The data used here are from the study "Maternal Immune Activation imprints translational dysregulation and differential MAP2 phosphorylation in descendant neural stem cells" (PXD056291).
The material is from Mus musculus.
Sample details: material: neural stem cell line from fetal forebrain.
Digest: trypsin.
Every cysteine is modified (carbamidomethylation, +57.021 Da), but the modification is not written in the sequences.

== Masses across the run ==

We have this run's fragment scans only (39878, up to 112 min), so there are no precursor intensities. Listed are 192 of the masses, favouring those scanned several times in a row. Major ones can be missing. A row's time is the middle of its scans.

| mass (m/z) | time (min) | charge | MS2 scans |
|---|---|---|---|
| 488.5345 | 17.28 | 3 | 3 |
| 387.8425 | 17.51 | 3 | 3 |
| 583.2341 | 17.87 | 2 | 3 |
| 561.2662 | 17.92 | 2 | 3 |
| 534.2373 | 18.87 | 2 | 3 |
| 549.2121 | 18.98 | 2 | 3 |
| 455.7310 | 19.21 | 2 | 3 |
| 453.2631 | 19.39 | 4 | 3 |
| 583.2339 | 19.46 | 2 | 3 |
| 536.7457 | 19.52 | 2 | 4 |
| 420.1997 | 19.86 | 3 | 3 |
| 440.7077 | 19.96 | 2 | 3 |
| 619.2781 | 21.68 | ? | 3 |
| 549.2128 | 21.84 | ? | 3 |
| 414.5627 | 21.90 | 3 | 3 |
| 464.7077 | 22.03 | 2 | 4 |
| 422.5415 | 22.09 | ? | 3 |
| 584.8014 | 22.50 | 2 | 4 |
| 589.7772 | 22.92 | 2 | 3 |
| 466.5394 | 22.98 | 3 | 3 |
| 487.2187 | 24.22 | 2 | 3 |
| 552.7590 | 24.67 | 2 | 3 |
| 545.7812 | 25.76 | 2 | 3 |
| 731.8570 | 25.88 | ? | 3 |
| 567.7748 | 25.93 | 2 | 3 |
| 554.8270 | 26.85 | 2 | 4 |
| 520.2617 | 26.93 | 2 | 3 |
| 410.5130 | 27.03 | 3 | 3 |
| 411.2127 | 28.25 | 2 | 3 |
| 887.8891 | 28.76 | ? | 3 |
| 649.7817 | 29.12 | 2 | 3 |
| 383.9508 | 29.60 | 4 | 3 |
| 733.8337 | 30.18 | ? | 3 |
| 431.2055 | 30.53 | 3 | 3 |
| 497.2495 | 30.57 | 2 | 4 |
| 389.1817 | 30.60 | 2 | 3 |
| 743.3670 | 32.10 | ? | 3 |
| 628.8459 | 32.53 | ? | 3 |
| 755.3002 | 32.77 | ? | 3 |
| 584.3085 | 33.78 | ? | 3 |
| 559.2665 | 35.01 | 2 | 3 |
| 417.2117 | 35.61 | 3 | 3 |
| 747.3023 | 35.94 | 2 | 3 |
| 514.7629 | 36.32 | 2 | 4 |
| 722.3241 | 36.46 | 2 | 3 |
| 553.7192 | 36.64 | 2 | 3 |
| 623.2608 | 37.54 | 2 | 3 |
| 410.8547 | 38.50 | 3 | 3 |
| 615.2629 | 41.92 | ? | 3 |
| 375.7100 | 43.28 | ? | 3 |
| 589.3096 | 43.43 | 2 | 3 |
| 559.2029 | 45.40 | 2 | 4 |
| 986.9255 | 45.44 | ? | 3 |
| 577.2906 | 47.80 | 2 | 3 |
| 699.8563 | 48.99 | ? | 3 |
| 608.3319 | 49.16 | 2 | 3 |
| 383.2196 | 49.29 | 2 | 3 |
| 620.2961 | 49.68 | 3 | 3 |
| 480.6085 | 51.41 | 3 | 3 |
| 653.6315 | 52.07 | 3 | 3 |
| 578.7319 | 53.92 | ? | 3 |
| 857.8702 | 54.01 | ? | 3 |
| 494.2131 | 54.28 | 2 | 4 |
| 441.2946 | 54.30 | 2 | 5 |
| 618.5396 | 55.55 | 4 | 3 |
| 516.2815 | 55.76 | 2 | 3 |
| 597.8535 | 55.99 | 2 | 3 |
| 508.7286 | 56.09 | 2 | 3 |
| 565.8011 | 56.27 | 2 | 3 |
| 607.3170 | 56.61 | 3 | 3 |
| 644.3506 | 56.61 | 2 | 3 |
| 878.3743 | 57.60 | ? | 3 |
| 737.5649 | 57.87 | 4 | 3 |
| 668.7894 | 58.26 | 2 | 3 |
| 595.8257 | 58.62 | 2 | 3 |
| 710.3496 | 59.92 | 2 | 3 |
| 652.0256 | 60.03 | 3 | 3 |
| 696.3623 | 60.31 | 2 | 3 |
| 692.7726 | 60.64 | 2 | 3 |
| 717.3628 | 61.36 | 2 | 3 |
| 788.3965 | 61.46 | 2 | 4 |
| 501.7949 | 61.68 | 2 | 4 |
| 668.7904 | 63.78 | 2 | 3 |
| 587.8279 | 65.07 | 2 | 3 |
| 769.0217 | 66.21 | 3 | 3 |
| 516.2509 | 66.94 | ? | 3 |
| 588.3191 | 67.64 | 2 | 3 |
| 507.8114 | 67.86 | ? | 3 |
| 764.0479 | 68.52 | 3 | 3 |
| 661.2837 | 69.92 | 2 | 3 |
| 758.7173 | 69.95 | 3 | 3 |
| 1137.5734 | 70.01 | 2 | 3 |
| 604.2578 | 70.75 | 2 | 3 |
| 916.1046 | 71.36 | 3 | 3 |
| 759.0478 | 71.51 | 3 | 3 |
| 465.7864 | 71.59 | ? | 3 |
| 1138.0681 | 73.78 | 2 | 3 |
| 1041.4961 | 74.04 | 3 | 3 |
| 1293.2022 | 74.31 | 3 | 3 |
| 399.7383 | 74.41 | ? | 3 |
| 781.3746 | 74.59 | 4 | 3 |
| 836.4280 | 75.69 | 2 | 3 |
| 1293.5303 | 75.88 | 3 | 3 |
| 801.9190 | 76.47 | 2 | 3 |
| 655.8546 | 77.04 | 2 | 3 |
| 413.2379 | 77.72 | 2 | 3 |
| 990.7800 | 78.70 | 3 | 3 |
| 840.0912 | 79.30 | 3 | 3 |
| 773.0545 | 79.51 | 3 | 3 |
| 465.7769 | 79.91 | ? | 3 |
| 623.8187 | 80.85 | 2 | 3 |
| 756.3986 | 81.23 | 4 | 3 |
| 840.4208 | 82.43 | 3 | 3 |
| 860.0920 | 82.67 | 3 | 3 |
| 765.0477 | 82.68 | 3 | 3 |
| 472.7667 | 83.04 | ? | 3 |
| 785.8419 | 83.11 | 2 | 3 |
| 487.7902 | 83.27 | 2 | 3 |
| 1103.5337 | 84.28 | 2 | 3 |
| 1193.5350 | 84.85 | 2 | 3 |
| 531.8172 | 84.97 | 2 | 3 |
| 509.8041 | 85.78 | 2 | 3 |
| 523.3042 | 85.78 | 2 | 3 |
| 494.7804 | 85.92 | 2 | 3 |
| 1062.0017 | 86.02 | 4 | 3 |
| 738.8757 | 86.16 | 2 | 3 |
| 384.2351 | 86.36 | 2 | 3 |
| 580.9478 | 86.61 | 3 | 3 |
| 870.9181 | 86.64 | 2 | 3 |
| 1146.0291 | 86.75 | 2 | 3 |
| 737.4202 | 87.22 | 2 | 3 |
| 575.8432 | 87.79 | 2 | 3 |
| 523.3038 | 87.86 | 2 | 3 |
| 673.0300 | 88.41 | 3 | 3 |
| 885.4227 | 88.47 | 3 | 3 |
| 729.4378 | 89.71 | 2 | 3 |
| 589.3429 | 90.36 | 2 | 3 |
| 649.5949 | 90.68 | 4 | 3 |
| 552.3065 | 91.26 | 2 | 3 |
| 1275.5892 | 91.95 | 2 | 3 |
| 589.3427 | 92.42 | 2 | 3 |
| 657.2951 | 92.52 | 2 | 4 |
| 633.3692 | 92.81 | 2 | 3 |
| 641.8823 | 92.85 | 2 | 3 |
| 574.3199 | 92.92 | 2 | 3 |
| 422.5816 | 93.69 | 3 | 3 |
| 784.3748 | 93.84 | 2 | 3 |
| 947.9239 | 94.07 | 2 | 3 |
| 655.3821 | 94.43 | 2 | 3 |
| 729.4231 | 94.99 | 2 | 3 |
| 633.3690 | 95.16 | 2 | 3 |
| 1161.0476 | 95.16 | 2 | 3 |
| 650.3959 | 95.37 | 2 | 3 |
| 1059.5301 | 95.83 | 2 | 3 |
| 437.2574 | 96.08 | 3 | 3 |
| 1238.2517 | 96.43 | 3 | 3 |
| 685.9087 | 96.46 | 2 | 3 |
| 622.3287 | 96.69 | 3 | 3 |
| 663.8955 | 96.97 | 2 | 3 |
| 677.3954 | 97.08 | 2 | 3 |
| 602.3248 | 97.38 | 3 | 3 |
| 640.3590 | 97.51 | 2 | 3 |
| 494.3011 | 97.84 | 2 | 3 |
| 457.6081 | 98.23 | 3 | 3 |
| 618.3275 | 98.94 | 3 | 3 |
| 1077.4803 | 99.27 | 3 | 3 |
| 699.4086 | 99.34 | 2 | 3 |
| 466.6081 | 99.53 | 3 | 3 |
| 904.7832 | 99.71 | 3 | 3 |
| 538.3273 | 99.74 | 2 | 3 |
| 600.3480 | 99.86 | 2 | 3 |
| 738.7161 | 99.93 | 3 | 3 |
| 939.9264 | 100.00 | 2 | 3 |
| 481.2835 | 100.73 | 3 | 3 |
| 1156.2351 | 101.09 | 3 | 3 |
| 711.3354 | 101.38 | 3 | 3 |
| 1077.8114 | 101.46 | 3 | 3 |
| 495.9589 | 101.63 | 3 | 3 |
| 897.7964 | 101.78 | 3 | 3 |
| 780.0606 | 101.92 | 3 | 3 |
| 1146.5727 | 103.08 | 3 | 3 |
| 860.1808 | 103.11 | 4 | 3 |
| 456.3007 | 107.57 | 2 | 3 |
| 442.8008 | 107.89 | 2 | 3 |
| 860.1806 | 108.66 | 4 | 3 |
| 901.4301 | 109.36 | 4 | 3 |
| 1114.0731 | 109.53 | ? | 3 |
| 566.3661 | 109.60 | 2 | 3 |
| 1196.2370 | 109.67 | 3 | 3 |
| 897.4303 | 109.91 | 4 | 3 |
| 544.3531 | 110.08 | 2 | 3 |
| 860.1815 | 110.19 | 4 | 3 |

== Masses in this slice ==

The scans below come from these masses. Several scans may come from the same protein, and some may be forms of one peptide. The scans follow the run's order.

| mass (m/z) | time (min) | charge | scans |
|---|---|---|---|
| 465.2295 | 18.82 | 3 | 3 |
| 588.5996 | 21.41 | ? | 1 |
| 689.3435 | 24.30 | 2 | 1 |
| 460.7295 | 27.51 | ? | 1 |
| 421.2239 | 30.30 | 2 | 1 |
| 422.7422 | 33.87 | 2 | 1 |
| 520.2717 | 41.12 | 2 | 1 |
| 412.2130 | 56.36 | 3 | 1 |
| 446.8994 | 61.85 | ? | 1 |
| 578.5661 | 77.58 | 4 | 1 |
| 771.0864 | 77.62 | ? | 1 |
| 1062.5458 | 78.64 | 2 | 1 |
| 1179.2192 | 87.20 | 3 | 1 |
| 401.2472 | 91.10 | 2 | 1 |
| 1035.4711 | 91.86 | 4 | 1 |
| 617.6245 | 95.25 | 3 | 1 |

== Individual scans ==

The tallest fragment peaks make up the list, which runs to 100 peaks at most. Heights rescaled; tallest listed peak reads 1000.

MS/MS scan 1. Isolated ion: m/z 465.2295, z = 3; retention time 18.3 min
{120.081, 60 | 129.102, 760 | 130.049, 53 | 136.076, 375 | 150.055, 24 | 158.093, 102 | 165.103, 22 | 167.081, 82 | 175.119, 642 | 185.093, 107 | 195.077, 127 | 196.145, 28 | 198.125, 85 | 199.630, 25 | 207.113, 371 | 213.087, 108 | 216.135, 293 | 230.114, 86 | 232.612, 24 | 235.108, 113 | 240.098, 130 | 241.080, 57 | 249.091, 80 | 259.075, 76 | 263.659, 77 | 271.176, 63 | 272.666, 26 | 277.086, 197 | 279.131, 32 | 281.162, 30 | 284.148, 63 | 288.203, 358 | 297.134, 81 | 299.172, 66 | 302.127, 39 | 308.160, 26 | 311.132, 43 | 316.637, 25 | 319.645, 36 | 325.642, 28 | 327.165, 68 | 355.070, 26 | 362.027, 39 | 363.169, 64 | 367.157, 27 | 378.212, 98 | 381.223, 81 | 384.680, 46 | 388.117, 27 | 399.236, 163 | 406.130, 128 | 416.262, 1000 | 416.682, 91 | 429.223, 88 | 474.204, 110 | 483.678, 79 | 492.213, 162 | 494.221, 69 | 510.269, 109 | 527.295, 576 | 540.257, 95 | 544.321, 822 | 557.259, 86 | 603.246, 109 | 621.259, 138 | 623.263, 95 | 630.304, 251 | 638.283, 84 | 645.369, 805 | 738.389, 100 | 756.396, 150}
Peaks accounted for: 416.262 y3, 544.321 y4, 645.369 y5, 175.119 y1, 527.295 y4-NH3, 288.203 y2, 216.135 b2, 277.086 int(M(ox)E), 399.236 y3-NH3, 492.213 b4, 756.396 y6-NH3, 621.259 b5, 406.130 int(M(ox)EE), 474.204 b4-H2O, 603.246 b5-H2O, 158.093 y1-NH3, 378.212 y6-H2O^2+, 416.682 b7-H2O^2+, 230.114 int(QT), 557.259 b5-CH4SO, 198.125 b2-H2O, 249.091 int(M(ox)E-CO), 259.075 int(M(ox)E-H2O), 299.172 b3-CH4SO, 363.169 b3, 271.176 y2-NH3, 311.132 b5^2+, 302.127 b5-H2O^2+, 388.117 int(M(ox)EE-H2O), 272.666 y4^2+
Interpretation: SKM(ox)EEQTQQIR (prob. 99%)
From: Apolipoprotein E (Apoe, P08226)

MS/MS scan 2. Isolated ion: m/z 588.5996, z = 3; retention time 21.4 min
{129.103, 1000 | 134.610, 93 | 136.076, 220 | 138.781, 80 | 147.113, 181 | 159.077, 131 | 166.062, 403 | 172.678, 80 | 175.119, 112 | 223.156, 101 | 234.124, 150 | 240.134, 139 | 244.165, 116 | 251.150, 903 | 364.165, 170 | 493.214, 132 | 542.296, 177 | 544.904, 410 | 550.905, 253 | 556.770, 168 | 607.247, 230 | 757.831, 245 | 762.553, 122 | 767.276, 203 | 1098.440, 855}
Peaks accounted for: 129.103 y1-H2O, 251.150 b2, 1098.440 y9, 550.905 y14^3+, 607.247 y5, 136.076 imm(Y), 767.276 y6, 147.113 y1, 364.165 y3, 493.214 y4, 159.077 int(TG), 223.156 a2
Interpretation: IHTGEKPYACNECGK (prob. 99%)
From: Zinc finger protein 334 (Zfp334, A2A4U6)

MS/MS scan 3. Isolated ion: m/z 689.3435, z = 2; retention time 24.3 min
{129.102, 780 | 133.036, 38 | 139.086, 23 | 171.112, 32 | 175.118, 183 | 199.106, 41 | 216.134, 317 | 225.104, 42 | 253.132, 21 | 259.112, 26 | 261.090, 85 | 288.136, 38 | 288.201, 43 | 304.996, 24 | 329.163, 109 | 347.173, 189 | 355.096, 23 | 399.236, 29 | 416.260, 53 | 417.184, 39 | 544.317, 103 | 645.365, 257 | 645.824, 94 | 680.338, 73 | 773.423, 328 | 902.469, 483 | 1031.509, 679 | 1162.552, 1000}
Relative to scan 1, this peptide measures about 15.99 Da lighter. Shared peaks include scan 1's b2, y1, y2, y3, y4 and y5. Shifted by that mass: that scan's b3 to 347.173.
Peaks accounted for: 1162.552 y9, 1031.509 y8, 902.469 y7, 773.423 y6, 216.134 b2, 645.365 y5, 347.173 b3, 175.118 y1, 329.163 b3-H2O, 544.317 y4, 645.824 y10^2+, 261.090 int(ME), 680.338 parent-H2O^2+, 416.260 y3, 288.201 y2, 199.106 b2-NH3, 399.236 y3-NH3
Interpretation: SKMEEQTQQIR (prob. 99%)
From: Apolipoprotein E (Apoe, P08226)

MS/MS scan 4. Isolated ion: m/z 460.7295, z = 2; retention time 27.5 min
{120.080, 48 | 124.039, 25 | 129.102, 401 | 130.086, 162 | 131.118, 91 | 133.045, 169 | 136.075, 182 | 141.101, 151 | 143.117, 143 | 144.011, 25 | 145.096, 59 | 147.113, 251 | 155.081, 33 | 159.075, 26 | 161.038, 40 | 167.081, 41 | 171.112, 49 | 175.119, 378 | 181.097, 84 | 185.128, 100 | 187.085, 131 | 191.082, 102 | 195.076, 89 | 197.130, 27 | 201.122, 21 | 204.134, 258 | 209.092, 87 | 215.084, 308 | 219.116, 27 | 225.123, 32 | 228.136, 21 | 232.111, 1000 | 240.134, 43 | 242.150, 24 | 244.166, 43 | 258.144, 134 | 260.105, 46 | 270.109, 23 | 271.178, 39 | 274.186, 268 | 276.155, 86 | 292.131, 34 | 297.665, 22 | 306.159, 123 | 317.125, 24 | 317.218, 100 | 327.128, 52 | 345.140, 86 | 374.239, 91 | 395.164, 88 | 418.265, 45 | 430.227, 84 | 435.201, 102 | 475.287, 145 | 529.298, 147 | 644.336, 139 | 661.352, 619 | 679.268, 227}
Peaks accounted for: 175.119 y1, 679.268 y5, 306.159 y2, 435.201 y3
Interpretation: KLDEEMR (prob. 80%)
From: Chromatin-remodeling ATPase INO80 (Ino80, Q6ZPV2), if the peptide is right

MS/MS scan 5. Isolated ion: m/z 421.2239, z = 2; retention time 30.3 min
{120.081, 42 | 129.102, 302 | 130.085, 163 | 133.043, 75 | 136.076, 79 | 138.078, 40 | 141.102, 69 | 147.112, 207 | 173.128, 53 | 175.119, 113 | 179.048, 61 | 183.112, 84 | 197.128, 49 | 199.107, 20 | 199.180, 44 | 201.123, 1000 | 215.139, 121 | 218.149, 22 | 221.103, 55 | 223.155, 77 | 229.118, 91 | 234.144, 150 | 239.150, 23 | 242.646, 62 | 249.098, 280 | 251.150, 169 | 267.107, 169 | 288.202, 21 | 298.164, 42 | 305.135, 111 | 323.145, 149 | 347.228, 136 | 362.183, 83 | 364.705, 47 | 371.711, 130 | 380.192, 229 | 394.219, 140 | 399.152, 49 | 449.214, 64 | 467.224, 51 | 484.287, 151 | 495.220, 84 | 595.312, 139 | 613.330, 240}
Peaks accounted for: 201.123 a2, 129.102 y1-H2O, 249.098 int(EH-H2O), 613.330 y5, 380.192 int(LEH), 147.112 y1, 251.150 int(HL), 267.107 int(EH), 130.085 y1-NH3, 484.287 y4, 234.144 y2, 347.228 y3, 229.118 b2, 495.220 b4, 362.183 int(LEH-H2O), 223.155 int(HL-CO), 242.646 y4^2+, 467.224 a4, 298.164 y5-H2O^2+
Interpretation: DLEHLSK (prob. 99%)
From: Protein disulfide-isomerase A4 (Pdia4, P08003)

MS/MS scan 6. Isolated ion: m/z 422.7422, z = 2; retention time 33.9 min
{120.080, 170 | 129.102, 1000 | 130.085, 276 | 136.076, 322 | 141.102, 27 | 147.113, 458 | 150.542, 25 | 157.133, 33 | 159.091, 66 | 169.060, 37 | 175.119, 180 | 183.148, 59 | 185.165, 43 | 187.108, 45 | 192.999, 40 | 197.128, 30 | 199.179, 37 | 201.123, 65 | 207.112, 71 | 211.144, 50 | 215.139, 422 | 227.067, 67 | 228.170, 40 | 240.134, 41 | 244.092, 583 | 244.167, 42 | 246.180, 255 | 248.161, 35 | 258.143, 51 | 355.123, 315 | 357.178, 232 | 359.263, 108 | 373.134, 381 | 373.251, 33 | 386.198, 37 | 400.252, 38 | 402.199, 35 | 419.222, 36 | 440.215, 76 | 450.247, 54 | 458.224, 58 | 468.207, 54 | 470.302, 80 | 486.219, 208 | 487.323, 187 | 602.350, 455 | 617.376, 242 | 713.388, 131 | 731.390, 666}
Peaks accounted for: 129.102 y1-H2O, 731.390 y6, 244.092 int(DQ), 147.113 y1, 602.350 y5, 215.139 a2, 373.134 int(EDQ), 355.123 int(EDQ-H2O), 130.085 y1-NH3, 246.180 y2, 357.178 int(DQI), 486.219 b4, 487.323 y4, 713.388 y6-H2O, 359.263 y3, 470.302 y4-NH3, 458.224 a4, 468.207 b4-H2O, 244.167 y4^2+, 228.170 y2-H2O
Interpretation: IEDQIVK (prob. 98%)
From: Insulin-degrading enzyme (Ide, Q9JHR7)

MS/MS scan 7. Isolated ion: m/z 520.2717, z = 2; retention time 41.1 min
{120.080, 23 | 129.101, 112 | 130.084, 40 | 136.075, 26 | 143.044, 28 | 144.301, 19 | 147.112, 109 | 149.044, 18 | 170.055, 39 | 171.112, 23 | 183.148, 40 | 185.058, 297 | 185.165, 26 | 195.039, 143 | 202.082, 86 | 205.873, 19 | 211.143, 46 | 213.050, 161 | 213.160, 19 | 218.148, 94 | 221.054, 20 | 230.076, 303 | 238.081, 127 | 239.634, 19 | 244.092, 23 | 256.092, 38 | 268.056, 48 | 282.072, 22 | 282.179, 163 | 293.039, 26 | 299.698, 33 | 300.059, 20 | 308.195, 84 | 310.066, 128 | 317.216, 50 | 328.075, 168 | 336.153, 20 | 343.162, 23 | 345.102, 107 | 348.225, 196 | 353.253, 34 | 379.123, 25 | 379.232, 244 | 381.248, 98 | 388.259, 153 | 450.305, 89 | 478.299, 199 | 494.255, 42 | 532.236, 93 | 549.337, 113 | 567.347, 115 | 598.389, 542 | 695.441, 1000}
Peaks accounted for: 695.441 y7, 598.389 y6, 230.076 b2, 379.232 int(PPIA), 478.299 int(PPIAV), 348.225 y7^2+, 328.075 b3-NH3, 282.179 int(PIA), 213.050 b2-NH3, 549.337 int(PPIAVA), 129.101 y1-H2O, 147.112 y1, 345.102 b3, 381.248 int(PIAV), 218.148 y2, 202.082 a2, 308.195 int(PPI), 317.216 y3, 211.143 int(PI), 130.084 y1-NH3, 183.148 int(PI-CO), 299.698 y6^2+, 171.112 int(AV)
Interpretation: DNDPPIAVAK (prob. 99%)
From: Protein disulfide-isomerase A4 (Pdia4, P08003)

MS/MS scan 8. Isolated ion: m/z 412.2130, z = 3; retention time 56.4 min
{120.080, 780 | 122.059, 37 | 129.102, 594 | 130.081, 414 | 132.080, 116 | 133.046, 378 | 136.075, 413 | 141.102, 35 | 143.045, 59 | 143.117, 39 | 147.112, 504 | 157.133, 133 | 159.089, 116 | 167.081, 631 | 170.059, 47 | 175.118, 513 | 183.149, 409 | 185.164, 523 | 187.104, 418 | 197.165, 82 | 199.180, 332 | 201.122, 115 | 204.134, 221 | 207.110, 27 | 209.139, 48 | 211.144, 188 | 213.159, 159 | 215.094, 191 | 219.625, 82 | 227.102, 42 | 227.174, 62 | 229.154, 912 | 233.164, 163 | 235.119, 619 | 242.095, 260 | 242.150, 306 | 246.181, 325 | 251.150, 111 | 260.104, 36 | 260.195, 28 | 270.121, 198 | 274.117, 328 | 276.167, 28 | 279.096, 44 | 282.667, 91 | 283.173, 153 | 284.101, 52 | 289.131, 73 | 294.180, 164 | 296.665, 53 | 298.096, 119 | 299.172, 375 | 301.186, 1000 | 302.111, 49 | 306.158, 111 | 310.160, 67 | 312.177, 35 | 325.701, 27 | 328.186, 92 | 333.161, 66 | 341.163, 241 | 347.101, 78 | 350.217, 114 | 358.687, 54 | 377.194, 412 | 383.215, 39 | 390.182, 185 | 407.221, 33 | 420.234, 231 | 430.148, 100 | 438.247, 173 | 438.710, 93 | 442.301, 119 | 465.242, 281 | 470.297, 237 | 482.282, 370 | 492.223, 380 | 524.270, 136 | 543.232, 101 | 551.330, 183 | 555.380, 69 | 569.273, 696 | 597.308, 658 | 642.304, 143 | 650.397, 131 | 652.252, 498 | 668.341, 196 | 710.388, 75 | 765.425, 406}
Peaks accounted for: 175.118 y1, 652.252 y5, 377.194 y3, 492.223 y4, 465.242 b8^2+, 470.297 b4, 442.301 a4, 306.158 y2, 289.131 y2-NH3
Interpretation: KLDLICDAMR (prob. 90%)
From: Elongator complex protein 1 (Elp1, Q7TT37)

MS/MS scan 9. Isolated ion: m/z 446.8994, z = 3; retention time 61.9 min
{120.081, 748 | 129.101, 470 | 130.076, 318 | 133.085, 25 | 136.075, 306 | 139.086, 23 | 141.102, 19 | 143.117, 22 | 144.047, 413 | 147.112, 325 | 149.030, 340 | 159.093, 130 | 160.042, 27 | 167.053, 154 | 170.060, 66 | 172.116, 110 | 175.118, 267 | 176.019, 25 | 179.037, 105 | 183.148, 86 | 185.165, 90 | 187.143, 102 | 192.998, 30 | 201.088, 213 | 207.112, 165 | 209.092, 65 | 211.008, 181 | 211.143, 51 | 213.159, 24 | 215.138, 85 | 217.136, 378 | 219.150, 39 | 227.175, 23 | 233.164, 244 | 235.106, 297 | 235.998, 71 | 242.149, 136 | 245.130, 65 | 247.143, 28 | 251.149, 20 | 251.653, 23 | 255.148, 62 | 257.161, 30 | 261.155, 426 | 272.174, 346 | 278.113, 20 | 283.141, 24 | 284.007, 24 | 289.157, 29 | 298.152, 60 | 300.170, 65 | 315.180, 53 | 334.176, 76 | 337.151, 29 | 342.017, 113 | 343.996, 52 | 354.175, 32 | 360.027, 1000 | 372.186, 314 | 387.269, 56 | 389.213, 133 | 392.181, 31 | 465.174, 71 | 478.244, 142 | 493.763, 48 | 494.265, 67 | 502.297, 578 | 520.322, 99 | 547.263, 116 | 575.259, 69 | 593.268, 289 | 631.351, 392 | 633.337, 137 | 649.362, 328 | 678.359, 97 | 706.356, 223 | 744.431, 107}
Peaks accounted for: 502.297 y4, 129.101 y1-H2O, 261.155 y2, 147.112 y1, 372.186 y3-NH3, 136.075 imm(Y), 593.268 b4, 706.356 b5, 478.244 b3, 633.337 y5, 389.213 y3, 159.093 imm(W), 678.359 a5, 465.174 int(WYD), 575.259 b4-H2O, 298.152 b2-NH3, 315.180 b2, 392.181 int(YDL), 251.653 y4^2+
Interpretation: KWYDLMIQNK (prob. 99%)
From: Succinate-semialdehyde dehydrogenase, mitochondrial (Aldh5a1, Q8BWF0)

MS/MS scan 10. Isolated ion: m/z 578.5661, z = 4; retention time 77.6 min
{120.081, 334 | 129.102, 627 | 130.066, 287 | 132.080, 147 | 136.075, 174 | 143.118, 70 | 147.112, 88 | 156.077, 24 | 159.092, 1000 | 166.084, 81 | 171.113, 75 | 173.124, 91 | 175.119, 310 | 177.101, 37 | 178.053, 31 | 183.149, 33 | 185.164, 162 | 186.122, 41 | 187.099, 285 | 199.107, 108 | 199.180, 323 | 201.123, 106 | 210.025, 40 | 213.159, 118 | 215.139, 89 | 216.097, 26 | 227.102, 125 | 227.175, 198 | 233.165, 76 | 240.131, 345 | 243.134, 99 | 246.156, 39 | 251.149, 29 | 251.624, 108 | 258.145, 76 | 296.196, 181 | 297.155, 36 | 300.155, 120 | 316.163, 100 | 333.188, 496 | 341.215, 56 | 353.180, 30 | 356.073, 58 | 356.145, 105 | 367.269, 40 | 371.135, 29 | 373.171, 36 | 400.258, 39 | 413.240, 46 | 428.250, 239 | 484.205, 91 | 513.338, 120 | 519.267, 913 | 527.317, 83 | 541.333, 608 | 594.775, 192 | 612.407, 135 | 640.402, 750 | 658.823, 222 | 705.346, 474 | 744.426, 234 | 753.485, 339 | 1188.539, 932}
Peaks accounted for: 159.092 imm(W), 1188.539 y9, 519.267 y4, 640.402 b6, 541.333 b5, 333.188 y3, 705.346 y5, 753.485 b7, 199.180 int(LL-CO), 175.119 y1, 428.250 b4, 658.823 y10^2+, 227.175 int(LL), 594.775 y9^2+, 185.164 int(LV-CO), 612.407 a6, 227.102 int(PE), 300.155 int(GEL), 513.338 a5, 213.159 int(LV), 251.624 y4-NH3^2+, 199.107 int(PE-CO), 356.145 int(PEE), 316.163 y3-NH3, 243.134 int(EL), 484.205 int(PEEQ), 215.139 int(EL-CO), 258.145 int(EK), 413.240 int(GELL), 186.122 b2, 246.156 y2, 400.258 a4, 297.155 b3-H2O, 353.180 y5^2+
Interpretation: KGELLVIIEKPEEQWWSAR (prob. 99%)
From: Crk-like protein (Crkl, P47941)

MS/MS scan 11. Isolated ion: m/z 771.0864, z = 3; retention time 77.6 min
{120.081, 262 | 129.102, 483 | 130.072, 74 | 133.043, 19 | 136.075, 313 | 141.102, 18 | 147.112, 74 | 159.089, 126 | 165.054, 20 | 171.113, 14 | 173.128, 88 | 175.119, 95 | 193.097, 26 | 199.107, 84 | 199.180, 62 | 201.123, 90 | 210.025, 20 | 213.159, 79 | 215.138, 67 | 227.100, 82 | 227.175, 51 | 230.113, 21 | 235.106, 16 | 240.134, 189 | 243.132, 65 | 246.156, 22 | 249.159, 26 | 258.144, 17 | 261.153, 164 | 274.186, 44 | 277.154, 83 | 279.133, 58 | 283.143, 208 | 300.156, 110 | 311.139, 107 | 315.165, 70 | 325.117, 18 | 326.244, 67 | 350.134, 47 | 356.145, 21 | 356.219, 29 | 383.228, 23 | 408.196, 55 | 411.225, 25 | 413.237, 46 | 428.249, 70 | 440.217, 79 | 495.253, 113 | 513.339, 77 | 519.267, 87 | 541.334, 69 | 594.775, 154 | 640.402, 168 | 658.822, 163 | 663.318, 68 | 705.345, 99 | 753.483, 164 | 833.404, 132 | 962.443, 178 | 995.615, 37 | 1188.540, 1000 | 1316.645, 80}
The same neutral mass as scan 10, in a different charge state and at about the same time. Recurring here: scan 10's b7, y1, y2, y4, y5, y9, y9^2+ and y10^2+.
Peaks accounted for: 1188.540 y9, 240.134 int(EK-H2O), 962.443 y7, 640.402 b6, 753.483 b7, 658.822 y10^2+, 594.775 y9^2+, 833.404 y6, 159.089 imm(W), 300.156 int(GEL), 705.345 y5, 175.119 y1, 519.267 y4, 199.107 int(PE-CO), 227.100 int(PE), 1316.645 y10, 213.159 int(LV), 513.339 a5, 315.165 b3, 428.249 b4, 541.334 b5, 326.244 int(LLV), 215.138 int(EL-CO), 243.132 int(EL), 199.180 int(LL-CO), 408.196 y6-H2O^2+, 227.175 int(LL), 413.237 int(GELL), 995.615 b9, 356.219 int(ELL), 411.225 b4-NH3, 246.156 y2, 356.145 int(PEE), 258.144 int(EK)
Interpretation: KGELLVIIEKPEEQWWSAR (prob. 99%)
From: Crk-like protein (Crkl, P47941)

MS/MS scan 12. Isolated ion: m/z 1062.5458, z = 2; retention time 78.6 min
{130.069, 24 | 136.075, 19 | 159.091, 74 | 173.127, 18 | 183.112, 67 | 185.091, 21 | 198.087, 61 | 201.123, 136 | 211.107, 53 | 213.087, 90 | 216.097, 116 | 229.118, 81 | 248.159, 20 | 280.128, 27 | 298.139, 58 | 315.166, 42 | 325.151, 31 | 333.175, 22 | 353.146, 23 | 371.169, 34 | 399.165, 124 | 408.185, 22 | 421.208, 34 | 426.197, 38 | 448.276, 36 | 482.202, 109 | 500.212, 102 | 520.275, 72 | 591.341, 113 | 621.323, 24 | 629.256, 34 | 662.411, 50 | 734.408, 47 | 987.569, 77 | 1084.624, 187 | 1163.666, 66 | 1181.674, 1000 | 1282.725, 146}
Peaks accounted for: 1181.674 y11, 1084.624 y10, 1282.725 y12, 201.123 a2, 399.165 int(PDW), 216.097 int(SQ), 591.341 y11^2+, 500.212 int(PDWT), 213.087 int(PD), 229.118 b2, 987.569 y9, 159.091 imm(W), 520.275 int(PPPEV), 1163.666 y11-H2O, 198.087 int(SQ-H2O), 298.139 b3-H2O, 211.107 b2-H2O, 662.411 y6, 315.166 int(VSQ), 426.197 b4-H2O, 448.276 y4, 421.208 int(PPPE), 621.323 int(PPPEVT), 185.091 int(PD-CO), 248.159 y2
Interpretation: EVSQPDWTPPPEVTLSLTK (prob. 90%)
From: Protein disulfide-isomerase A4 (Pdia4, P08003)

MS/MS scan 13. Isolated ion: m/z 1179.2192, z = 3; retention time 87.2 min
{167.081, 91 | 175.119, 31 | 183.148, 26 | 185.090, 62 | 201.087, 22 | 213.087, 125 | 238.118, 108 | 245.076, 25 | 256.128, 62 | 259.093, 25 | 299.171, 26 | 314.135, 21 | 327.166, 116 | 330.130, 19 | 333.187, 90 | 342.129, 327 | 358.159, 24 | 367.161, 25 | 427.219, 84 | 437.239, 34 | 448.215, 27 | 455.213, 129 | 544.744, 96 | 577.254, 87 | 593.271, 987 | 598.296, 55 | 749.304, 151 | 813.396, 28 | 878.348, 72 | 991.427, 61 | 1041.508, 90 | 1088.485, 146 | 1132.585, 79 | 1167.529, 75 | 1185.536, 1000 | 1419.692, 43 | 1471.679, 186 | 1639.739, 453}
Peaks accounted for: 1185.536 y11, 593.271 y11^2+, 1639.739 y15, 342.129 int(PDE), 1471.679 b14, 749.304 y7, 1088.485 y10, 455.213 int(PDEI), 213.087 int(PD), 327.166 int(PSAA), 238.118 int(PSA-H2O), 544.744 y10^2+, 167.081 int(PS-H2O), 1041.508 b10, 333.187 y3, 577.254 y5, 1167.529 y11-H2O, 878.348 y8, 185.090 int(PS), 256.128 int(PSA), 991.427 y9, 437.239 int(EIPP), 175.119 y1, 813.396 b8, 448.215 y4, 245.076 int(DE), 259.093 int(EE), 358.159 int(IDE), 201.087 int(AE), 314.135 int(EPS), 330.130 int(AEE)
Interpretation: LGLGIDEDEVTAEEPSAAVPDEIPPLEGDEDASR (prob. 90%)
From: Heat shock protein HSP 90-beta (Hsp90ab1, P11499)

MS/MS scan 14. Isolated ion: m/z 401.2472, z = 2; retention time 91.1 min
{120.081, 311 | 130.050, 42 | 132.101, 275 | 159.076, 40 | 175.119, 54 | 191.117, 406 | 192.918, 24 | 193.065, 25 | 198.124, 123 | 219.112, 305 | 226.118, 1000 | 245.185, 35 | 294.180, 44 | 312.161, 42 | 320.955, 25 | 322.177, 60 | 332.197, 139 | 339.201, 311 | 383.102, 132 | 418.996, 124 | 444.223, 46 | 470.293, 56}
Peaks accounted for: 226.118 int(PQ), 191.117 a2, 339.201 int(IPQ), 120.081 imm(F), 219.112 b2, 132.101 y1, 332.197 b3, 198.124 int(PQ-CO), 470.293 y4, 245.185 y2
Interpretation: AFIPQLL (prob. 95%)
From: Insulin-degrading enzyme (Ide, Q9JHR7)

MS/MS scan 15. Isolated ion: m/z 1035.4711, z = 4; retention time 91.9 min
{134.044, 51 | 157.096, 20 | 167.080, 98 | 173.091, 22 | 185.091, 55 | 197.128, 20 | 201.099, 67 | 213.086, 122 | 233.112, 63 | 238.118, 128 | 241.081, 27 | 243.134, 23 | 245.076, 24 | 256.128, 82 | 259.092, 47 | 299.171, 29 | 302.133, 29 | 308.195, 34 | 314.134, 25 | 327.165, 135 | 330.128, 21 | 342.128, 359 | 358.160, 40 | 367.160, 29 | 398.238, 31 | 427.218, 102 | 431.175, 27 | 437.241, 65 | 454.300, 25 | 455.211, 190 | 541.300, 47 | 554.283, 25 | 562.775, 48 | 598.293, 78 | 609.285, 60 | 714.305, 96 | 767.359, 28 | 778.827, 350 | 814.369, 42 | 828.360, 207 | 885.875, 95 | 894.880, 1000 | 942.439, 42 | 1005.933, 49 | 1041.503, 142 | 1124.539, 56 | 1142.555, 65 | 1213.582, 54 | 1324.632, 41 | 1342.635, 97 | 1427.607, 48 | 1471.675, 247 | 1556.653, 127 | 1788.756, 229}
Relative to scan 13, this peptide measures about 603.22 Da heavier. The peaks in common include scan 13's b10 and b14. Shifted by that mass, divided by the ion's charge: that scan's y11 to 1788.756 (y16 here), y11^2+ to 894.880 (y16^2+ here).
Peaks accounted for: 894.880 y16^2+, 342.128 int(PDE), 1471.675 b14, 1788.756 y16, 455.211 int(PDEI), 1041.503 b10, 327.165 int(PSAA), 238.118 int(PSA-H2O), 213.086 int(PD), 167.080 int(PS-H2O), 1342.635 b13, 885.875 y16-H2O^2+, 256.128 int(PSA), 437.241 int(EIPP), 1142.555 b11, 233.112 y2, 609.285 int(PPLEGD), 1124.539 b11-H2O, 185.091 int(PS), 1213.582 b12, 134.044 y1, 259.092 int(EE), 942.439 b9, 1324.632 b13-H2O, 358.160 int(IDE), 308.195 int(IPP), 302.133 int(TAE), 431.175 int(TAEE), 241.081 int(EE-H2O), 314.134 int(EPS), 454.300 b5, 245.076 int(DE), 243.134 int(EI), 173.091 int(TA), 330.128 int(AEE), 197.128 int(VP), 157.096 int(PS-CO)
Interpretation: LGLGIDEDEVTAEEPSAAVPDEIPPLEGDEDASRMEEVD (prob. 90%)
From: Heat shock protein HSP 90-beta (Hsp90ab1, P11499)

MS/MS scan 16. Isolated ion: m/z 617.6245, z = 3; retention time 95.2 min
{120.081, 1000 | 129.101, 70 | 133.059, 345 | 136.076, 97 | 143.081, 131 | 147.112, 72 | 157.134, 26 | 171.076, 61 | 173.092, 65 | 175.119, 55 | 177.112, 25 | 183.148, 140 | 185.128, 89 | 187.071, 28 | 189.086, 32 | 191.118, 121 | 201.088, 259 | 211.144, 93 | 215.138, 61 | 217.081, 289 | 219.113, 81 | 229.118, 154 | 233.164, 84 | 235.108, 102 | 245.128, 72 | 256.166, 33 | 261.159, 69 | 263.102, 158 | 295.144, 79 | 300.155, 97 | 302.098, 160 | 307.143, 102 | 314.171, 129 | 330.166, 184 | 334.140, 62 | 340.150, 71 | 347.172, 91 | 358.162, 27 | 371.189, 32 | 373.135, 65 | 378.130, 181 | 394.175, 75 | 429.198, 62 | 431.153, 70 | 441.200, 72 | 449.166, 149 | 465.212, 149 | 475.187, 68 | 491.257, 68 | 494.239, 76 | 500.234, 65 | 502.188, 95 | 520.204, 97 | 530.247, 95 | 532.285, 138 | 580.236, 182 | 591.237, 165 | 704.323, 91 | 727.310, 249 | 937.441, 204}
Peaks accounted for: 120.081 imm(F), 727.310 y6, 937.441 y8, 580.236 y5, 465.212 y4, 191.118 a2, 307.143 y2, 347.172 b3, 219.113 b2, 494.239 b4, 394.175 y3, 147.112 y1, 129.101 y1-H2O, 334.140 int(FDA)
Interpretation: FAQFFLCPLFDASCK (prob. 99%)
From: a variant or close relative of Insulin-degrading enzyme (Ide, Q9JHR7)

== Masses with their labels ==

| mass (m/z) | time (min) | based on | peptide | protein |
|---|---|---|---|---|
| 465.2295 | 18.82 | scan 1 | SKM(ox)EEQTQQIR | Apoe |
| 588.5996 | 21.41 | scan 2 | IHTGEKPYACNECGK | Zfp334 |
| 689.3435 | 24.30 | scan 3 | SKMEEQTQQIR | Apoe |
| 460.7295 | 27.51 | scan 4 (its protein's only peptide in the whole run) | KLDEEMR (uncertain) | Ino80, if the peptide is right (rests on one peptide) |
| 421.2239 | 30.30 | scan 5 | DLEHLSK | Pdia4 |
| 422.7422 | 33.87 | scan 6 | IEDQIVK | Ide |
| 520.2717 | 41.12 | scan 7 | DNDPPIAVAK | Pdia4 |
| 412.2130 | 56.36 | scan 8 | KLDLICDAMR | Elp1 |
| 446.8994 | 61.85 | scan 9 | KWYDLMIQNK | Aldh5a1 |
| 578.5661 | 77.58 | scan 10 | KGELLVIIEKPEEQWWSAR | Crkl |
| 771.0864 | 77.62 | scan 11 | KGELLVIIEKPEEQWWSAR | Crkl |
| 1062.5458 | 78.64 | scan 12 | EVSQPDWTPPPEVTLSLTK | Pdia4 |
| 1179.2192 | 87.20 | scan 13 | LGLGIDEDEVTAEEPSAAVPDEIPPLEGDEDASR | Hsp90ab1 |
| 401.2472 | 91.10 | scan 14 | AFIPQLL | Ide |
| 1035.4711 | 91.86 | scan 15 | LGLGIDEDEVTAEEPSAAVPDEIPPLEGDEDASRMEEVD | Hsp90ab1 |
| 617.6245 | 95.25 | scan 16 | FAQFFLCPLFDASCK | a variant or close relative of Ide |

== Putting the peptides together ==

- Scans 5, 7 and 12: 3 peptides of Protein disulfide-isomerase A4 (Pdia4, P08003). These scans cover residues 103-112, 159-177 and 616-622 of its 638 residues.
- Scans 6, 14 and 16: 3 peptides of Insulin-degrading enzyme (Ide, Q9JHR7) or of its close relatives.
- Scans 13 and 15: 2 peptides of Heat shock protein HSP 90-beta (Hsp90ab1, P11499). These scans cover residues 686-724 of its 724 residues.